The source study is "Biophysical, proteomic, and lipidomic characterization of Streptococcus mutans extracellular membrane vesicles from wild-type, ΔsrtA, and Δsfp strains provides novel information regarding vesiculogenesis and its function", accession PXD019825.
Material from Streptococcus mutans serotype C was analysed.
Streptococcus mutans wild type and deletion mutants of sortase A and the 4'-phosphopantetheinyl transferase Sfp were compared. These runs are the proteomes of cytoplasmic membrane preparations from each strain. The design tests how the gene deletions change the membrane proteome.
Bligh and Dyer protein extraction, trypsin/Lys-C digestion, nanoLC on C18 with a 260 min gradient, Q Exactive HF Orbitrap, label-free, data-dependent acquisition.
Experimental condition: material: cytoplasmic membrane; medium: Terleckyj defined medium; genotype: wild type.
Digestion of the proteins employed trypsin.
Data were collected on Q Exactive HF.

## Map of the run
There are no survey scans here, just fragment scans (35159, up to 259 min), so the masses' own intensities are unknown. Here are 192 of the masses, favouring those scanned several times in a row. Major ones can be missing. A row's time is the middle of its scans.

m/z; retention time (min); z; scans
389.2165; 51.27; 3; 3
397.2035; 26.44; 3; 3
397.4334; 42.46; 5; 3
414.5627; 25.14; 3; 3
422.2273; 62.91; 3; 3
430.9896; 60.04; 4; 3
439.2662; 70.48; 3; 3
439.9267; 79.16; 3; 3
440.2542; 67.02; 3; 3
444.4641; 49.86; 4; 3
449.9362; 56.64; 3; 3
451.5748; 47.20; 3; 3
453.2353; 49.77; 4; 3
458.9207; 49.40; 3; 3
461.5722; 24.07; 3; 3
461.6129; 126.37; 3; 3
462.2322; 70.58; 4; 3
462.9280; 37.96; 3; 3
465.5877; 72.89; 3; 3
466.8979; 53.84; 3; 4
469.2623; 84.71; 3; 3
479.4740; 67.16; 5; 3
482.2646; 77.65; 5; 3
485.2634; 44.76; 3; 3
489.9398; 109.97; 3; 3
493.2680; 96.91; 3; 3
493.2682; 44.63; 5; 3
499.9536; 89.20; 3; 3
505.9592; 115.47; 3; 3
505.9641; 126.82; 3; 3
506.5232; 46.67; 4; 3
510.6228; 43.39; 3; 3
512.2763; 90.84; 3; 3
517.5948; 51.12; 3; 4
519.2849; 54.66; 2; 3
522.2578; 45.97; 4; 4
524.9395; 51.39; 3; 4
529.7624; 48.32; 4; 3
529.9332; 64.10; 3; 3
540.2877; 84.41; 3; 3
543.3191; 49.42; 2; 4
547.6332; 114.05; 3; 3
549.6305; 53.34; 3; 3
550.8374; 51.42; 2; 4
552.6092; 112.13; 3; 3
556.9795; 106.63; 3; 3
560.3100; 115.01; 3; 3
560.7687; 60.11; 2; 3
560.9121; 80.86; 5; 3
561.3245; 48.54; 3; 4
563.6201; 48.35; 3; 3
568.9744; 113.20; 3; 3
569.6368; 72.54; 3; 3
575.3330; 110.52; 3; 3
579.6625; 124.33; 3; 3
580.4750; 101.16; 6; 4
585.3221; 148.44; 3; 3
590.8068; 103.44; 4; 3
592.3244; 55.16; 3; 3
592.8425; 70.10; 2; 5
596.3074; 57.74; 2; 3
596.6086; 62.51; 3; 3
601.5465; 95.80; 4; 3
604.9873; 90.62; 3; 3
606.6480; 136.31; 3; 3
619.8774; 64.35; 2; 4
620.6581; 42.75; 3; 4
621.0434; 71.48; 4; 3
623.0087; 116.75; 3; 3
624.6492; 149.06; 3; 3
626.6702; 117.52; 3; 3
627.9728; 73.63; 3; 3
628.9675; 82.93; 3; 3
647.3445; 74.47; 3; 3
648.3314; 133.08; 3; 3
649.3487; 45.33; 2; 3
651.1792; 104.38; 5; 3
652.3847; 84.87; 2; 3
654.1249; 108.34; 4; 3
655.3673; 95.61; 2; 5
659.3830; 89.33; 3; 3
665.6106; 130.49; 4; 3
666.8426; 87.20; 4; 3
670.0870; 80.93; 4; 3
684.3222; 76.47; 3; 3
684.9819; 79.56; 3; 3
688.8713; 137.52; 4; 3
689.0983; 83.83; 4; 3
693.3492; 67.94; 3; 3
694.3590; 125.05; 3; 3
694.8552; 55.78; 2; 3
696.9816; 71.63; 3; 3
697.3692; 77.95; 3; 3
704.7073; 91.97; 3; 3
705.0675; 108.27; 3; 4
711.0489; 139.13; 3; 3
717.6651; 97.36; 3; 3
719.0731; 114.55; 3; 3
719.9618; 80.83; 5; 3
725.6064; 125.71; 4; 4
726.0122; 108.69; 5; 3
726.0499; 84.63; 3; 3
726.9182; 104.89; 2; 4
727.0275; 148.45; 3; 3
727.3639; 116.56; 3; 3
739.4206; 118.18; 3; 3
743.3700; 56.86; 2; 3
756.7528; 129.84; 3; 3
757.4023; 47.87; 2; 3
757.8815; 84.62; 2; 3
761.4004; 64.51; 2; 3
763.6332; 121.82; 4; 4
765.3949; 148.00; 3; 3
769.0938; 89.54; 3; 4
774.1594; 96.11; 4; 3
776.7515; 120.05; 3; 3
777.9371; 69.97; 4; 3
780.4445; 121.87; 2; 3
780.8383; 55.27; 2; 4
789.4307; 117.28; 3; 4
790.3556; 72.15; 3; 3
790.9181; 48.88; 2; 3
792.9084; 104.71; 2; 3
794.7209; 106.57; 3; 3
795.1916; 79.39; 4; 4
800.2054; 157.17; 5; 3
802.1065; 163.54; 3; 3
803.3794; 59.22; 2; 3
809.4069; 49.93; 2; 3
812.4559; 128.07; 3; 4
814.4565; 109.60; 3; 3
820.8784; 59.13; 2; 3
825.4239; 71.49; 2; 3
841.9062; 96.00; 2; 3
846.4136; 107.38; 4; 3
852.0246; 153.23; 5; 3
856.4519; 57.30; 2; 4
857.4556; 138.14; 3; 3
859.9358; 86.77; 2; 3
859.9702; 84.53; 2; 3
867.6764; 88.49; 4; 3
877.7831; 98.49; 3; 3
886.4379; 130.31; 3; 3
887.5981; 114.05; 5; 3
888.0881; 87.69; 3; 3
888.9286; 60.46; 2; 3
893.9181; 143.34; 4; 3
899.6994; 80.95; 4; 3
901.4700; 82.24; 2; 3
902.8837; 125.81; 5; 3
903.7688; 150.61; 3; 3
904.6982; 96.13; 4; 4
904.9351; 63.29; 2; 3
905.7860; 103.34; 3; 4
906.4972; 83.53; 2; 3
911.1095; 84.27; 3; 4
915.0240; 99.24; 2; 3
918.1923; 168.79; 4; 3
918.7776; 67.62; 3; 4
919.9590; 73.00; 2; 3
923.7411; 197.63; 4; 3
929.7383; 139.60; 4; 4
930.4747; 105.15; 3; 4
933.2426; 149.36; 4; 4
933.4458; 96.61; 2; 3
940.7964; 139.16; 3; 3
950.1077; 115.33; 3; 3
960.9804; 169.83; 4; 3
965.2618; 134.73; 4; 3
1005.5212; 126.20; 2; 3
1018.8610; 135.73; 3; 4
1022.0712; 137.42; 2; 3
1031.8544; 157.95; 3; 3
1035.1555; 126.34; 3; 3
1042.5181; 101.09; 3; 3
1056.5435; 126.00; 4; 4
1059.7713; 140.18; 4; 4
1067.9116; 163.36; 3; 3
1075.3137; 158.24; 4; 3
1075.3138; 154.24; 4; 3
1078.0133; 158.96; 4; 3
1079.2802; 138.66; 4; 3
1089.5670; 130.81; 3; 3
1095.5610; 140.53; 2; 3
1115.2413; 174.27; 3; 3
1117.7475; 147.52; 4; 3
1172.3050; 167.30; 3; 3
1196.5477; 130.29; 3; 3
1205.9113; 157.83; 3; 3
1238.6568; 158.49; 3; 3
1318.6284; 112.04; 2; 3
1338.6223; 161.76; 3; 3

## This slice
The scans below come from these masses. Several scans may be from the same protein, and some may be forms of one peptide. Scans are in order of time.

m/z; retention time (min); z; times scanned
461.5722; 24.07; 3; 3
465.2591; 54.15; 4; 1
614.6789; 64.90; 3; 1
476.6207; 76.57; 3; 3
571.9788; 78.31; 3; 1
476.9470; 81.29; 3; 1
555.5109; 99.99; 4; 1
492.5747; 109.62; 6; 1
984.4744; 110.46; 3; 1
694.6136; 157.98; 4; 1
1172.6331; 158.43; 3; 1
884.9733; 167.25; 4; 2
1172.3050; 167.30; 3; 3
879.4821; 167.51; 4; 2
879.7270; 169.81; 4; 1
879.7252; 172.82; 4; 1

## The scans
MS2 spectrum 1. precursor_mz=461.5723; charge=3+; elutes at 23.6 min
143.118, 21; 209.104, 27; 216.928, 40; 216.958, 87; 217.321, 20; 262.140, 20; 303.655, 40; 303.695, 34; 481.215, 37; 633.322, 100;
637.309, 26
Annotation: y2 +DK (262.140); y6 (633.322); b2 +AH (209.104); b5 +ASN (481.215); b7 +VG (637.309)
Candidate peptides:
#1 AHASNVGISANVDK, fairly confident, 90%
From: Phosphoglycerate kinase (pgk, Q8DVV2)

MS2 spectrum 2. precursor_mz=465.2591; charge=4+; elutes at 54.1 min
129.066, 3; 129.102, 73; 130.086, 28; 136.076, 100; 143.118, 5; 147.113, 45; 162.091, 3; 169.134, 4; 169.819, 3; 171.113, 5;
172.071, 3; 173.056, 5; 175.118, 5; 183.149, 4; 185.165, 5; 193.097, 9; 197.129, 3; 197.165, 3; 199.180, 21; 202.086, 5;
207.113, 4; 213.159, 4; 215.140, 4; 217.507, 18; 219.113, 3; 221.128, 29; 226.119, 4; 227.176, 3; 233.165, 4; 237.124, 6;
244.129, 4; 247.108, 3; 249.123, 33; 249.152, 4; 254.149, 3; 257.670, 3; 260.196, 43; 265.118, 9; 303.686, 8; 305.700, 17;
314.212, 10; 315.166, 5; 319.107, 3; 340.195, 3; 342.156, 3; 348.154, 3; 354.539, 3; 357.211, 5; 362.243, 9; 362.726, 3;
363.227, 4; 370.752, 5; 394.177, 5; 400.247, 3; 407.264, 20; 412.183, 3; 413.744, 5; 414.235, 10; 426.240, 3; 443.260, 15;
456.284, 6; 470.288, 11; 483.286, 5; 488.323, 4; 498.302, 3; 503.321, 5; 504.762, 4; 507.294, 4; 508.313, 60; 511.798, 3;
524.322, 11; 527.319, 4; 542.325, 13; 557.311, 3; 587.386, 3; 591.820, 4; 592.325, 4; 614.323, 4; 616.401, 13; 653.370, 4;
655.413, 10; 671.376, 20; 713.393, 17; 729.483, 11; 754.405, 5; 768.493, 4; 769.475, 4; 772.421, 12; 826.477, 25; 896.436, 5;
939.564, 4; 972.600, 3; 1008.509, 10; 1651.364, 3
Annotation: y1 +K (147.113); y2 +L (260.196); y3 +F (407.264); y4 +T (508.313); y5 +Y (671.376); y6 +T (772.421); b3 +KAD (315.166); b4 +K (443.260); b5 +V (542.325); b6 +L (655.413); b7 +I (768.493); b10 +GGG (939.564); b10^2 (470.288); y1-18 (129.102); y1-17 (130.086); y5-18 (653.370); y6-18 (754.405); b5-18 (524.322); internal-IG-28 (143.118); internal-IG (171.113); internal-GGG (172.071); internal-VL-28 (185.165); internal-LI-28 (199.180); internal-VL (213.159); internal-TF-28 (221.128); internal-LI (227.176); internal-TY-28 (237.124); internal-DK (244.129); internal-TY-18 (247.108); internal-TF (249.123); internal-TY (265.118); internal-GGGM[+15.9949] (319.107); internal-YTF-18 (394.177); internal-YTF (412.183); internal-ADKV (414.235); internal-DKVL (456.284); Y immonium (136.076)
Candidate peptides:
#1 KADKVLIGGGM[+15.9949]TYTFLK, confident, 99%
From: Phosphoglycerate kinase (pgk, Q8DVV2)

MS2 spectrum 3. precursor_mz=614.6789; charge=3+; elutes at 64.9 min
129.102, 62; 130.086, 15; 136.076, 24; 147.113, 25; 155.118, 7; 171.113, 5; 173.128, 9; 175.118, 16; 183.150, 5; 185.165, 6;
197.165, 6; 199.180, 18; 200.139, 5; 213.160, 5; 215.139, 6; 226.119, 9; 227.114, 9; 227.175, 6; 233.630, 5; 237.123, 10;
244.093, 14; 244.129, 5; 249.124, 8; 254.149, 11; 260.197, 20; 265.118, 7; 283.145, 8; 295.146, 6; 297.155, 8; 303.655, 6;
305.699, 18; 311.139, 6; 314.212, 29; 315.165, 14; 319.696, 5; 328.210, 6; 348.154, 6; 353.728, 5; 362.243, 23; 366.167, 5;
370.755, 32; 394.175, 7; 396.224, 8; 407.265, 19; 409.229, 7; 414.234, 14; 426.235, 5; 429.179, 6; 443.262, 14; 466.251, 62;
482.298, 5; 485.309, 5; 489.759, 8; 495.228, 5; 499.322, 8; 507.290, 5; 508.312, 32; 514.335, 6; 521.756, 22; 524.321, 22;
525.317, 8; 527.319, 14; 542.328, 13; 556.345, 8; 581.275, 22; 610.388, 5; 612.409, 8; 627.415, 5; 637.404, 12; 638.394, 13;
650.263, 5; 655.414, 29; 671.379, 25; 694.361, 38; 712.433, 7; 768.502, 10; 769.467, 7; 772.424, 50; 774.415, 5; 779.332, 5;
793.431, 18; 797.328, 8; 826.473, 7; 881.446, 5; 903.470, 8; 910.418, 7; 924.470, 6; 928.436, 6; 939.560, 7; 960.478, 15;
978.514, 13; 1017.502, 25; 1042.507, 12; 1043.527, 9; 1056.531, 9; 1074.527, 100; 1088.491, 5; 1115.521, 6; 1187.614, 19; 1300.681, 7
Against scan 2, the neutral mass is about 15.99 Da lighter. Shared peaks include that scan's b7, b10, y1, y2, y3, y4, y5 and y6.
Annotation: y1 +K (147.113); y2 +L (260.197); y3 +F (407.265); y4 +T (508.312); y5 +Y (671.379); y6 +T (772.424); y7 +M (903.470); y8 +G (960.478); y9 +G (1017.502); y10 +G (1074.527); y11 +I (1187.614); y12 +L (1300.681); b2 +KA (200.139); b3 +D (315.165); b4 +K (443.262); b5 +V (542.328); b6 +L (655.414); b6^2 (328.210); b7 +I (768.502); b10 +GGG (939.560); y1-18 (129.102); y1-17 (130.086); b3-18 (297.155); b4-17 (426.235); b5-18 (524.321); b6-18 (637.404); b6-17 (638.394); b6-17^2 (319.696); a5 (514.335); a6 (627.415); internal-IG (171.113); internal-VL-28 (185.165); internal-LI-28 (199.180); internal-VL (213.160); internal-LI (227.175); internal-TY-28 (237.123); internal-DK (244.129); internal-TF (249.124); internal-TY (265.118); internal-TYT-18 (348.154); internal-TYT (366.167); internal-ADKV (414.234); Y immonium (136.076)
Candidate peptides:
#1 KADKVLIGGGMTYTFLK, confident, 99%
From: Phosphoglycerate kinase (pgk, Q8DVV2)
Probable co-eluting peptide: EGLM[+15.9949]TTIHAYTGDQMVLDGPHR (4+, m/z 615.29): y1 (175.118); y3 (409.229); y4 (466.251); y5 (581.275); y6 (694.361); y7 (793.431); y8 (924.470)

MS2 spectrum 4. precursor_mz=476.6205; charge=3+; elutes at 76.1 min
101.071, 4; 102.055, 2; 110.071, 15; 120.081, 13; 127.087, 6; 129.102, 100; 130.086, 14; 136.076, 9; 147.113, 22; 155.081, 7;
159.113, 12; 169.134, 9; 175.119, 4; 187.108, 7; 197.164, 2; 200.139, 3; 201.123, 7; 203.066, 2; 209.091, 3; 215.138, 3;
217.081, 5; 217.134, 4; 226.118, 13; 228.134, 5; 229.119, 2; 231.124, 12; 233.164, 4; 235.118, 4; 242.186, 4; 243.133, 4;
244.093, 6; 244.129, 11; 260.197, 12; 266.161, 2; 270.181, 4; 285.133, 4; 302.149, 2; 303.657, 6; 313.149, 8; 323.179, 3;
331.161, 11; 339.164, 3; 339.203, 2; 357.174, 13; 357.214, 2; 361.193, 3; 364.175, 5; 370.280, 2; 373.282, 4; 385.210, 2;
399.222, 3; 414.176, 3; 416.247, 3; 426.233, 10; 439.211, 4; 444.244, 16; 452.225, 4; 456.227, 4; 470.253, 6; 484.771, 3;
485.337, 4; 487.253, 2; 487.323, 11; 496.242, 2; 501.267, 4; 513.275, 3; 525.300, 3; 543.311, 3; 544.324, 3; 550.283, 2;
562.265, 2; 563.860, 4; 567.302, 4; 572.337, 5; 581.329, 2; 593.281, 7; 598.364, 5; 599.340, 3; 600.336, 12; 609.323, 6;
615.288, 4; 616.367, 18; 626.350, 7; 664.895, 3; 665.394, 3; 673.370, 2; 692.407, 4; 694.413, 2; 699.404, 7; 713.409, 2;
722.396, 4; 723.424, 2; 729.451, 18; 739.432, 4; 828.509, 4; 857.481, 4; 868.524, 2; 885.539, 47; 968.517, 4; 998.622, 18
Annotation: y1 +K (147.113); y2 +L (260.197); y3 +L (373.282); y4 +N (487.323); y5 +E (616.367); y6 +I (729.451); y8 +GV (885.539); y9 +I (998.622); y10^2 +K (563.860); y12^2 +SD (664.895); b2 +VS (187.108); b5 +DKI (543.311); b6 +G (600.336); b7 +V (699.404); y1-18 (129.102); y1-17 (130.086); y2-18 (242.186); y5-17 (599.340); b5-18 (525.300); a2 (159.113); a6 (572.337); internal-IGV (270.181); internal-SDK-18 (313.149); internal-SDK (331.161); internal-DKI (357.214); internal-GVIE (399.222); internal-SDKI (444.244); E immonium (102.055); y12^2+i (665.394)
Candidate peptides:
#1 VSDKIGVIENLLK, confident, 99%
From: Phosphoglycerate kinase (pgk, Q8DVV2)

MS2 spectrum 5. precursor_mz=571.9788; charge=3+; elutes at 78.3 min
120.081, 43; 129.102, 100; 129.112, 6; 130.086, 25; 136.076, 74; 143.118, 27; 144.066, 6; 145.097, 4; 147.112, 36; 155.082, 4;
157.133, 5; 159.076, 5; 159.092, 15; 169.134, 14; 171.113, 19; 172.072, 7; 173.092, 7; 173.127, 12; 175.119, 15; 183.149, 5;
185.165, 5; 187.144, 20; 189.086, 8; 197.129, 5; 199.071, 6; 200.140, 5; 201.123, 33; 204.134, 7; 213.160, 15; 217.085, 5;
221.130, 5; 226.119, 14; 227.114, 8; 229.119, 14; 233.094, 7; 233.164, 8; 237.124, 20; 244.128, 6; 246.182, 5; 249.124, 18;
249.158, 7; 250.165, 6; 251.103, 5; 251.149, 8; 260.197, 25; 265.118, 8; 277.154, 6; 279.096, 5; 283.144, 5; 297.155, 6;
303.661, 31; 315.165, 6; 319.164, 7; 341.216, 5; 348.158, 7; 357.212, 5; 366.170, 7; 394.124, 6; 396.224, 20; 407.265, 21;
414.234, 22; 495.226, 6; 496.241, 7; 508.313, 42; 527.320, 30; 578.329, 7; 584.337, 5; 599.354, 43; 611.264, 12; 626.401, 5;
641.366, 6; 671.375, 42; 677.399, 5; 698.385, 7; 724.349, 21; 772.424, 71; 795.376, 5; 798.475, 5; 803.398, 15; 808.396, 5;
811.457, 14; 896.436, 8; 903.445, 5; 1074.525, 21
Relative to scan 3, this peptide measures about 128.10 Da lighter. The peaks in common include that scan's y1, y2, y3, y4, y5, y6 and y10. Shifted by that mass: that scan's b4 to 315.165 (b3 here), b5 to 414.234 (b4 here), b6 to 527.320 (b5 here), b10 to 811.457 (b9 here).
Annotation: y1 +K (147.112); y2 +L (260.197); y3 +F (407.265); y3^2 (204.134); y4 +T (508.313); y5 +Y (671.375); y6 +T (772.424); y10 (1074.525); b3 +ADK (315.165); b4 +V (414.234); b5 +L (527.320); b9 (811.457); y1-18 (129.102); y1-17 (130.086); b3-18 (297.155); b4-18 (396.224); a2 (159.076); internal-IG-28 (143.118); internal-IG (171.113); internal-GGG (172.072); internal-VL-28 (185.165); internal-VL (213.160); internal-TF-28 (221.130); internal-MT (233.094); internal-TY-28 (237.124); internal-DK (244.128); internal-TF (249.124); internal-TY (265.118); internal-LIGG (341.216); F immonium (120.081); Y immonium (136.076)
Candidate peptides:
#1 ADKVLIGGGMTYTFLK, confident, 99%
From: Phosphoglycerate kinase (pgk, Q8DVV2)

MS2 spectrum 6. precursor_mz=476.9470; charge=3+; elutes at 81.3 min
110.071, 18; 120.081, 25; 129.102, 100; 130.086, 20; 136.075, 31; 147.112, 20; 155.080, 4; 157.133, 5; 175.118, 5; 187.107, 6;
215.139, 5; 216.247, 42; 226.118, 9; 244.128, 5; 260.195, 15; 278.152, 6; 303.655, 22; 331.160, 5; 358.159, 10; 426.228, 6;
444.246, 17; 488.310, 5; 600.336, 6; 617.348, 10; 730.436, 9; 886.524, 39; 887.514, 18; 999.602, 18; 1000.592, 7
Against scan 4, this peptide measures about 0.98 Da heavier. Recurring here: scan 4's b2, b6, y1 and y2. Shifted by that mass: scan 4's y4 to 488.310, y5 to 617.348, y6 to 730.436, y8 to 886.524, y9 to 999.602.
Annotation: y1 +K (147.112); y2 +L (260.195); y4 +N[+0.9840]L (488.310); y5 +E (617.348); y6 +I (730.436); y8 +GV (886.524); y9 +I (999.602); b2 +VS (187.107); b6 (600.336); y1-18 (129.102); y1-17 (130.086); internal-SDK (331.160); internal-IEN[+0.9840] (358.159); internal-SDKI (444.246)
Candidate peptides:
#1 VSDKIGVIEN[+0.9840]LLK, fairly confident, 95%
From: Phosphoglycerate kinase (pgk, Q8DVV2)

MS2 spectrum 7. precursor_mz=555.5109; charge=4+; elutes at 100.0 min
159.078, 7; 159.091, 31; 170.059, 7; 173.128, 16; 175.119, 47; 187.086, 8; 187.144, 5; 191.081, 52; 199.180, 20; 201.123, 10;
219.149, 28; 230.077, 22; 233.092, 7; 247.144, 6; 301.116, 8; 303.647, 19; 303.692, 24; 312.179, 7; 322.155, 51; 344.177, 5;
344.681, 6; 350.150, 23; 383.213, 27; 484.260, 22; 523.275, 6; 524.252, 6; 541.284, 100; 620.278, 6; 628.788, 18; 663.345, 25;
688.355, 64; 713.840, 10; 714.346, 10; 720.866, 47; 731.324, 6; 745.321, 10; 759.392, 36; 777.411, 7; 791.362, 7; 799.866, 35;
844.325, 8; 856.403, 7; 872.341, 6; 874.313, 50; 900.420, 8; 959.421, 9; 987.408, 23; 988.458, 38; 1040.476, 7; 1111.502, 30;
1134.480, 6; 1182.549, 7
Annotation: y1 +R (175.119); y2 +H (312.179); y3 +A (383.213); y4 +T (484.260); y5 +G (541.284); y6 +F (688.355); y6^2 (344.681); y7 +A (759.392); y11^2 (628.788); y13^2 +GI (713.840); y15^2 +GD (799.866); y16^2 +L (856.403); b2 +YW (350.150); y5-18 (523.275); y5-17 (524.252); y11-17^2 (620.278); y15-17^2 (791.362); a2 (322.155); internal-AS (159.078); internal-SL-28 (173.128); internal-SL (201.123); internal-FV-28 (219.149); internal-GDG (230.077); internal-FV (247.144); W immonium (159.091); y13^2+i (714.346)
Candidate peptides:
#1 YWASLGDGIFVNDAFGTAHR, carrying a sodium ion in place of a proton (+21.982 Da) at an undetermined site, fairly confident, 90%
From: Phosphoglycerate kinase (pgk, Q8DVV2)

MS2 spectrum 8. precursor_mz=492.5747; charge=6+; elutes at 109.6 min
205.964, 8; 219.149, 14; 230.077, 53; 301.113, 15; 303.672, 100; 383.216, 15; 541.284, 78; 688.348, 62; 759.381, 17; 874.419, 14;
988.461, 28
Against scan 7, the neutral mass is about 731.39 Da heavier. Recurring here: that scan's y3, y5, y6 and y7.
Annotation: y3 +AHR (383.216); y5 +GT (541.284); y6 +F (688.348); y7 +A (759.381); y8 +D (874.419); y9 +N (988.461); b2 +ND (230.077); internal-NDA (301.113)
Candidate peptides:
#1 NDPELGKYWASLGDGIFVNDAFGTAHR, fairly confident, 90%
From: Phosphoglycerate kinase (pgk, Q8DVV2)

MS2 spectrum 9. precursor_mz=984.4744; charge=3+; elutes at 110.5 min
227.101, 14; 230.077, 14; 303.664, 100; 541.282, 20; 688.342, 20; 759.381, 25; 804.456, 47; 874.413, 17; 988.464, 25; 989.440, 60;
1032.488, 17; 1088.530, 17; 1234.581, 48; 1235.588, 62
Annotation: y5 (541.282); y6 +F (688.342); y7 +A (759.381); y8 +D (874.413); y9 +N (988.464); y11 +FV (1234.581); b2 +ND (230.077); y11+i (1235.588)
Candidate peptides:
#1 NDPELGKYWASLGDGIFVNDAFGTAHR selected as M+1, tentative, 50%
#2 NDPELGKYWASLGDGIFVN[+0.9840]DAFGTAHR, doubtful, 35%
#3 something else, doubtful, 15%
From: Phosphoglycerate kinase (pgk, Q8DVV2)

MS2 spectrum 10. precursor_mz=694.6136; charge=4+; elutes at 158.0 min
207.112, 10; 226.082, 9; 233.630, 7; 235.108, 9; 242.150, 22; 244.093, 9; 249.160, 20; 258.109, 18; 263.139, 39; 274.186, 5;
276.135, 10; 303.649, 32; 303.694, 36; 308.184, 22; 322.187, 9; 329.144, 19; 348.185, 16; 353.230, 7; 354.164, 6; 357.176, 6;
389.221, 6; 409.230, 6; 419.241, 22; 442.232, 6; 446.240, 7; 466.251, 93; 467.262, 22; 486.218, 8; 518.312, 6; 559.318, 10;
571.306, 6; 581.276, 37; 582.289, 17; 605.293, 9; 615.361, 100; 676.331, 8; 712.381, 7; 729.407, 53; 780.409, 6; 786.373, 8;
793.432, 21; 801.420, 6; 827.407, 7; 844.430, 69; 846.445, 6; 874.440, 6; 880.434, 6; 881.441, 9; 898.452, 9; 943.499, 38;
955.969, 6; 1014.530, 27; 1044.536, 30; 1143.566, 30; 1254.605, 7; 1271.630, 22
Annotation: y2 +PF (263.139); y3 +R (419.241); y4 +V (518.312); y5 +P (615.361); y5^2 (308.184); y6 +N (729.407); y7 +D (844.430); y8 +V (943.499); y9 +A (1014.530); y10 +E (1143.566); y11 +Q (1271.630); b3 +AVA (242.150); b5 +GF (446.240); b6 +L (559.318); b10 (1044.536); y6-17 (712.381); y7-17 (827.407); y11-17 (1254.605); internal-AY-28 (207.112); internal-EN-18 (226.082); internal-AY (235.108); internal-EN (244.093); internal-QE (258.109); internal-AGF (276.135); internal-QEA (329.144); internal-PVR (353.230); internal-LEN (357.176); internal-AGFL (389.221); internal-IQEA (442.232); internal-LENE (486.218)
Candidate peptides:
#1 AVAGFLLENEIAYIQEAVDNPVRPF, confident, 99%
From: Phosphoglycerate kinase (pgk, Q8DVV2)

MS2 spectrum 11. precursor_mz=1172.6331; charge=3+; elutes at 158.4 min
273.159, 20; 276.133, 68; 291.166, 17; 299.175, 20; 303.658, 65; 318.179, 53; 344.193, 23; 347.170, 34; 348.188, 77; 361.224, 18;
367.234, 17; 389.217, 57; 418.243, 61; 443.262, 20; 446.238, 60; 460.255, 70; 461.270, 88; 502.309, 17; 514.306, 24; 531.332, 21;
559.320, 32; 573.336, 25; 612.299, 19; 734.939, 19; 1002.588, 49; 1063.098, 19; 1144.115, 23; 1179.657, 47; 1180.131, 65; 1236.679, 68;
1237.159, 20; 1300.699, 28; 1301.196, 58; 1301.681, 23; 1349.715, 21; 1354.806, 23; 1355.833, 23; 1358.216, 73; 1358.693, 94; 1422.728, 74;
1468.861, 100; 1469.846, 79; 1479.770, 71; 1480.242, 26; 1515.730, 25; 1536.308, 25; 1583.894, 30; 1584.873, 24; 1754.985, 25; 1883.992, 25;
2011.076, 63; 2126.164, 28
Annotation: y3 +GSK (291.166); y4 +G (348.188); y5 +L (461.270); y10 (1002.588); y13 +PVR (1354.806); y14 +N[+0.9840] (1469.846); y15 +D (1584.873); y17 +AV (1754.985); y18 +E (1883.992); y20^2 +IQ (1063.098); y22^2 +AY (1180.131); y23^2 +I (1236.679); y24^2 +E (1301.196); y25^2 +N (1358.216); y26^2 +E (1422.728); b4 (299.175); b5 +F (446.238); b6 +L (559.320); y3-18 (273.159); y5-18 (443.262); y25-17^2 (1349.715); a5 (418.243); internal-AGF (276.133); internal-GFL (318.179); internal-AGFL (389.217)
Candidate peptides:
#1 AVAGFLLENEIAYIQEAVDN[+0.9840]PVRPFIAILGGSK, tentative, 40%
#2 AVAGFLLENEIAYIQ[+0.9840]EAVDNPVRPFIAILGGSK, doubtful, 20%
#3 AVAGFLLEN[+0.9840]EIAYIQEAVDNPVRPFIAILGGSK, doubtful, 10%
#4 something else, doubtful, 30%
From: Phosphoglycerate kinase (pgk, Q8DVV2), if the peptide is right

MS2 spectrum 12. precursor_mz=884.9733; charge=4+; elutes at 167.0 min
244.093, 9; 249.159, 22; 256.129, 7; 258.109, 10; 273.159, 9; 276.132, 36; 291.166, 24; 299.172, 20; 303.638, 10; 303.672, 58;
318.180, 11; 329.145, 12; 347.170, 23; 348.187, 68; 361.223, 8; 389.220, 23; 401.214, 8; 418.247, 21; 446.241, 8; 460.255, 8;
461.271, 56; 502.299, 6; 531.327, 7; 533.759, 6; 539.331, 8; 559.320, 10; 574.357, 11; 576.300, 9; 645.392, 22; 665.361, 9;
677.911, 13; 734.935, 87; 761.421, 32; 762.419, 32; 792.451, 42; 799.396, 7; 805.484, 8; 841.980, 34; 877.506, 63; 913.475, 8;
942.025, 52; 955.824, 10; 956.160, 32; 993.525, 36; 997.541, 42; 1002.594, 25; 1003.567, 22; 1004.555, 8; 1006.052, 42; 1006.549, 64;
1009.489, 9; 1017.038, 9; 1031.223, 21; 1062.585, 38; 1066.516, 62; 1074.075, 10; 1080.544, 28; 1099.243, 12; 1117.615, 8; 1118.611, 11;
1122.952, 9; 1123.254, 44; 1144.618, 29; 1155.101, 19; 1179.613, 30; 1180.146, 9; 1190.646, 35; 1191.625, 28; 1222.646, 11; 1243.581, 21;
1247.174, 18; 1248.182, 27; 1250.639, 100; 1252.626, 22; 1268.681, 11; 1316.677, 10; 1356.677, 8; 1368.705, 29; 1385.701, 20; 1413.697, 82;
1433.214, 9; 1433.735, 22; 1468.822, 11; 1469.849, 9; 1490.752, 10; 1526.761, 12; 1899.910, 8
Annotation: y3 +GSK (291.166); y4 +G (348.187); y5 +L (461.271); y6 +I (574.357); y7 +A (645.392); y10 +PFI (1002.594); y13^2 +PVR (677.911); y14^2 +N (734.935); y15^2 +D (792.451); y16^2 +V (841.980); y17^2 +A (877.506); y18^2 +E (942.025); y19^2 +Q (1006.052); y20^2 +I (1062.585); y25^2 (1368.705); y26^2 +E (1433.214); y26^3 (955.824); y27^3 +L (993.525); y28^3 +L (1031.223); y30^3 +GF (1099.243); b4 (299.172); b5 +F (446.241); b6 +L (559.320); b10 (1066.516); b11 +I (1179.613); b12 +A (1250.639); b13 +Y (1413.697); b14 +I (1526.761); b24^2 (1316.677); y3-18 (273.159); y19-17^2 (997.541); a5 (418.247); a6 (531.327); a12 (1222.646); a13 (1385.701); internal-EN (244.093); internal-QE (258.109); internal-AGF (276.132); internal-GFL (318.180); internal-QEA (329.145); internal-AGFL (389.220); y26^3+i (956.160); y19^2+i (1006.549)
Candidate peptides:
#1 AVAGFLLENEIAYIQEAVDNPVRPFIAILGGSK plus a sodium ion in place of a proton (+21.982 Da), site not determined, fairly confident, 90%
From: Phosphoglycerate kinase (pgk, Q8DVV2)

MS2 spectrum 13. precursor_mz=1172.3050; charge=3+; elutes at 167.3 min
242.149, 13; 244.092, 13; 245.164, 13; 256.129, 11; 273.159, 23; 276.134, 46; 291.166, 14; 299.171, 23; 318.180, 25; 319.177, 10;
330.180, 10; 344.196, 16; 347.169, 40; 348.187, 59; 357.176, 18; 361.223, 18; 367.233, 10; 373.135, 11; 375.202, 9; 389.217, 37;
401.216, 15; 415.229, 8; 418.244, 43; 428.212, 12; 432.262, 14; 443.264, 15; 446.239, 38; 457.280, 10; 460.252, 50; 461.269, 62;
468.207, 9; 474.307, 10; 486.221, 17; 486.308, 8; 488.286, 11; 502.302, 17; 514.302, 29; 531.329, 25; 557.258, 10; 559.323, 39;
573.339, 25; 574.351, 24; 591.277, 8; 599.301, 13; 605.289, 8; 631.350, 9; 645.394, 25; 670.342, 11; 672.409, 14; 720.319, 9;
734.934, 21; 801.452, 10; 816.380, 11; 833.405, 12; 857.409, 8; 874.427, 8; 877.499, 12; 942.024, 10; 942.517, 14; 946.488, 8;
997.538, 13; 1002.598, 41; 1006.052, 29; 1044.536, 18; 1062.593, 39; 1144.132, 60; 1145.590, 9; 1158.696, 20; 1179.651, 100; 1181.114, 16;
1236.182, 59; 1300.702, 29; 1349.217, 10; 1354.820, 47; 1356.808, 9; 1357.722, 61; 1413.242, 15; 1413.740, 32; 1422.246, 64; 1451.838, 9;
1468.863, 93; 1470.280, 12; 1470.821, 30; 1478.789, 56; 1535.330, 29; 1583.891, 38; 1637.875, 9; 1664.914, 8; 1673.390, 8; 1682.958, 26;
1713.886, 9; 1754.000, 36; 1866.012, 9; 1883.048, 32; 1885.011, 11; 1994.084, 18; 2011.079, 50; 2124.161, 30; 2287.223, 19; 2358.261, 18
Relative to scan 12, the neutral mass is about 21.97 Da lighter. Shared peaks include that scan's y6, y7, y10, y14^2, y17^2, y18^2, y19^2 and y20^2. Moved by the same mass, divided by the ion's charge: that scan's b10 to 1044.536, y25^2 to 1357.722, y26^2 to 1422.246.
Annotation: y3 +GSK (291.166); y4 +G (348.187); y5 +L (461.269); y6 +I (574.351); y7 +A (645.394); y10 +PFI (1002.598); y11 +R (1158.696); y13 +PV (1354.820); y14 +N (1468.863); y14^2 (734.934); y15 +D (1583.891); y16 +V (1682.958); y17 +A (1754.000); y17^2 (877.499); y18 +E (1883.048); y18^2 (942.024); y19 +Q (2011.079); y19^2 (1006.052); y20 +I (2124.161); y20^2 (1062.593); y21 +Y (2287.223); y21^2 (1144.132); y22 +A (2358.261); y22^2 (1179.651); y23^2 +I (1236.182); y24^2 +E (1300.702); y25^2 +N (1357.722); y26^2 +E (1422.246); y27^2 +L (1478.789); y28^2 +L (1535.330); b3 +AVA (242.149); b4 +G (299.171); b5 +F (446.239); b6 +L (559.323); b7 +L (672.409); b8 +E (801.452); b10 +NE (1044.536); y3-18 (273.159); y4-18 (330.180); y5-18 (443.264); y14-17 (1451.838); y18-17 (1866.012); y19-17 (1994.084); y19-17^2 (997.538); y25-17^2 (1349.217); y26-18^2 (1413.242); y26-17^2 (1413.740); y27-17^2 (1470.280); a5 (418.244); a6 (531.329); internal-EN (244.092); internal-AGF (276.134); internal-GFL (318.180); internal-LEN (357.176); internal-ENE (373.135); internal-VAGF (375.202); internal-AGFL (389.217); internal-NEIA (428.212); internal-LENE (486.221)
Candidate peptides:
#1 AVAGFLLENEIAYIQEAVDNPVRPFIAILGGSK, confident, 99%
From: Phosphoglycerate kinase (pgk, Q8DVV2)

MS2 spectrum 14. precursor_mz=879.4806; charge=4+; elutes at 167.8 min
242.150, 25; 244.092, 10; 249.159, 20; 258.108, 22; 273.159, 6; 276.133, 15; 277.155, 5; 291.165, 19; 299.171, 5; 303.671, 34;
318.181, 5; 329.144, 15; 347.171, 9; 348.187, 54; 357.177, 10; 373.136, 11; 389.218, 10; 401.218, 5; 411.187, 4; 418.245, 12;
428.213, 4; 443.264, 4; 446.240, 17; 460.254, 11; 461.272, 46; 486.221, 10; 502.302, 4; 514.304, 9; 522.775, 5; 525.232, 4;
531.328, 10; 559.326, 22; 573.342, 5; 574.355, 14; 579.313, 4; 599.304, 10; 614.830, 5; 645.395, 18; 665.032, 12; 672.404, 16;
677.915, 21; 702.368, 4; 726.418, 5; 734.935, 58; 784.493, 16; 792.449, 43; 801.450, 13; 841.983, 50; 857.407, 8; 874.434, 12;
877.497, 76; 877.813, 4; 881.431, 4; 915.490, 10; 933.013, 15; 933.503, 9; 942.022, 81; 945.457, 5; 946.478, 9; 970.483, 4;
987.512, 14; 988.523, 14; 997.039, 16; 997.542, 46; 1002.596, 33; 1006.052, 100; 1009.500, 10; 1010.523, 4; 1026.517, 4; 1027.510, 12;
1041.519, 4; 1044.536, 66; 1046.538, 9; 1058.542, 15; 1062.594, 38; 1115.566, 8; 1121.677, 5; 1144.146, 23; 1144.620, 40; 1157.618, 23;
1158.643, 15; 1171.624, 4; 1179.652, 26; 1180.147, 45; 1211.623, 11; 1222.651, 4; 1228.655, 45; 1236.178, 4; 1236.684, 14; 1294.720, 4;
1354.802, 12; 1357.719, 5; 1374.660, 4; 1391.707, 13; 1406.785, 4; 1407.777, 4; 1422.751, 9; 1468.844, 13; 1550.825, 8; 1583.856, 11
The same neutral mass as scan 13, at another charge and at about the same time. The peaks in common include scan 13's y14^2, y17^2, y18^2, y19^2, y20^2, y22^2, y23^2 and y25^2.
Annotation: y3 +GSK (291.165); y4 +G (348.187); y5 +L (461.272); y6 +I (574.355); y7 +A (645.395); y10 +PFI (1002.596); y13^2 +PVR (677.915); y14^2 +N (734.935); y15^2 +D (792.449); y16^2 +V (841.983); y17^2 +A (877.497); y18^2 +E (942.022); y19^2 +Q (1006.052); y20^2 +I (1062.594); y22^2 +AY (1179.652); y23^2 +I (1236.178); y25^2 +NE (1357.719); b3 +AVA (242.150); b4 +G (299.171); b5 +F (446.240); b6 +L (559.326); b7 +L (672.404); b8 +E (801.450); b9 +N (915.490); b10 +E (1044.536); b11 +I (1157.618); b12 +A (1228.655); b13 +Y (1391.707); y3-18 (273.159); y5-18 (443.264); y14-17^2 (726.418); y18-18^2 (933.013); y18-17^2 (933.503); y19-18^2 (997.039); y19-17^2 (997.542); b10-18 (1026.517); b10-17 (1027.510); b12-17 (1211.623); a5 (418.245); a6 (531.328); internal-EN (244.092); internal-YI-28 (249.159); internal-QE (258.108); internal-AGF (276.133); internal-YI (277.155); internal-GFL (318.181); internal-QEA (329.144); internal-LEN (357.177); internal-ENE (373.136); internal-AGFL (389.218); internal-NEIA (428.213); internal-LENE (486.221); y22^2+i (1180.147)
Candidate peptides:
#1 AVAGFLLENEIAYIQEAVDNPVRPFIAILGGSK, confident, 99%
From: Phosphoglycerate kinase (pgk, Q8DVV2)

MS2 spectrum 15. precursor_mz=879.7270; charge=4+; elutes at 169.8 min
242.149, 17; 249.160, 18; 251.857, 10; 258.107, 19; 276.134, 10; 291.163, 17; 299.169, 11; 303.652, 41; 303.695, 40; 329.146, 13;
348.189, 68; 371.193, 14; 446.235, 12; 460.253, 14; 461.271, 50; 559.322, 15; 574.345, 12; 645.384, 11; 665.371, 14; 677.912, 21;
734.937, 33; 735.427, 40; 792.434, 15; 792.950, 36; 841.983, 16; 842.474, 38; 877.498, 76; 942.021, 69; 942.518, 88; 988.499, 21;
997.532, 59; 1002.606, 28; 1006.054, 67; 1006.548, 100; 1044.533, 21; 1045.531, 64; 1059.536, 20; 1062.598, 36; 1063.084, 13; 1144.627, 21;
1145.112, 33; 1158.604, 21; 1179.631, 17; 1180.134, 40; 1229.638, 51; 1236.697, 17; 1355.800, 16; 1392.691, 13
Annotation: y3 +GSK (291.163); y4 +G (348.189); y5 +L (461.271); y6 +I (574.345); y7 +A (645.384); y10 +PFI (1002.606); y13^2 +PVR (677.912); y14^2 +N (734.937); y15^2 +D (792.434); y16^2 +V (841.983); y17^2 +A (877.498); y18^2 +E (942.021); y19^2 +Q (1006.054); y20^2 +I (1062.598); y22^2 +AY (1179.631); b3 +AVA (242.149); b4 +G (299.169); b5 +F (446.235); b6 +L (559.322); b10 (1045.531); b11 +I (1158.604); b12 +A (1229.638); b13 +Y (1392.691); y19-17^2 (997.532); internal-QE (258.107); internal-AGF (276.134); internal-QEA (329.146); internal-IQE (371.193); y18^2+i (942.518); y19^2+i (1006.548); y22^2+i (1180.134)
Candidate peptides:
#1 AVAGFLLEN[+0.9840]EIAYIQEAVDNPVRPFIAILGGSK, tentative, 45%
#2 AVAGFLLENEIAYIQ[+0.9840]EAVDNPVRPFIAILGGSK, doubtful, 20%
#3 AVAGFLLENEIAYIQEAVDNPVRPFIAILGGSK selected as M+1, doubtful, 10%
#4 AVAGFLLENEIAYIQEAVDN[+0.9840]PVRPFIAILGGSK, doubtful, 5%
#5 something else, doubtful, 20%
From: Phosphoglycerate kinase (pgk, Q8DVV2)

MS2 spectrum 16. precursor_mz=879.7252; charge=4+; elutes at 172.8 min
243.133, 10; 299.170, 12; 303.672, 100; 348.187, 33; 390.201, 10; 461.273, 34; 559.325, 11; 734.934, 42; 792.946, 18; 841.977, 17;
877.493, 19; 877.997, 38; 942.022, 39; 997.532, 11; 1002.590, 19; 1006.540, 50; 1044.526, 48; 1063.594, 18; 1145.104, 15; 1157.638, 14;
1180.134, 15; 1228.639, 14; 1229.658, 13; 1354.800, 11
Annotation: y4 (348.187); y5 +L (461.273); y10 (1002.590); y13 +PVR (1354.800); y14^2 +N (734.934); y16^2 +VD (841.977); y17^2 +A (877.493); y18^2 +E (942.022); y19^2 +Q[+0.9840] (1006.540); y22^2 +AYI (1180.134); b4 (299.170); b6 +FL (559.325); b10 (1044.526); b11 +I (1157.638); b12 +A (1228.639); y19-18^2 (997.532); internal-LE (243.133); y17^2+i (877.997)
Candidate peptides:
#1 AVAGFLLENEIAYIQ[+0.9840]EAVDNPVRPFIAILGGSK, tentative, 40%
#2 something else, tentative, 60%
From: Phosphoglycerate kinase (pgk, Q8DVV2), if the peptide is right

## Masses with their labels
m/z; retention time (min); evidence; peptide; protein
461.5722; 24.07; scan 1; AHASNVGISANVDK; pgk
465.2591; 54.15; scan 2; KADKVLIGGGM[+15.9949]TYTFLK; pgk
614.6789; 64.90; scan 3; KADKVLIGGGMTYTFLK; pgk
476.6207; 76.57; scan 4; VSDKIGVIENLLK; pgk
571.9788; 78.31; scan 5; ADKVLIGGGMTYTFLK; pgk
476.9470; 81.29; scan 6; VSDKIGVIEN[+0.9840]LLK; pgk
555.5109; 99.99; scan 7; YWASLGDGIFVNDAFGTAHR plus a sodium ion in place of a proton (+21.982 Da), site not determined; pgk
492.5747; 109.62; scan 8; NDPELGKYWASLGDGIFVNDAFGTAHR; pgk
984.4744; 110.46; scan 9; NDPELGKYWASLGDGIFVNDAFGTAHR selected as M+1 (uncertain); pgk
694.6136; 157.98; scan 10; AVAGFLLENEIAYIQEAVDNPVRPF; pgk
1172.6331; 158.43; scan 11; AVAGFLLENEIAYIQEAVDN[+0.9840]PVRPFIAILGGSK (only a guess); pgk, if the peptide is right
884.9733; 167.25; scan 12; AVAGFLLENEIAYIQEAVDNPVRPFIAILGGSK, carrying a sodium ion in place of a proton (+21.982 Da) at an undetermined site; pgk
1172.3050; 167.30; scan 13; AVAGFLLENEIAYIQEAVDNPVRPFIAILGGSK; pgk
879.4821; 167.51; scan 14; AVAGFLLENEIAYIQEAVDNPVRPFIAILGGSK; pgk
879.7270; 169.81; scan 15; AVAGFLLEN[+0.9840]EIAYIQEAVDNPVRPFIAILGGSK (modification uncertain); pgk
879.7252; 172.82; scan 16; AVAGFLLENEIAYIQ[+0.9840]EAVDNPVRPFIAILGGSK (only a guess); pgk, if the peptide is right

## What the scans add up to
- Scans 1, 2, 3, 4, 5, 6, 7, 8, 9, 10, 12, 13, 14 and 15: 8 peptides of Phosphoglycerate kinase (pgk, Q8DVV2). These scans cover residues 131-234 of its 398 residues. Scans 11 and 16 may belong here too.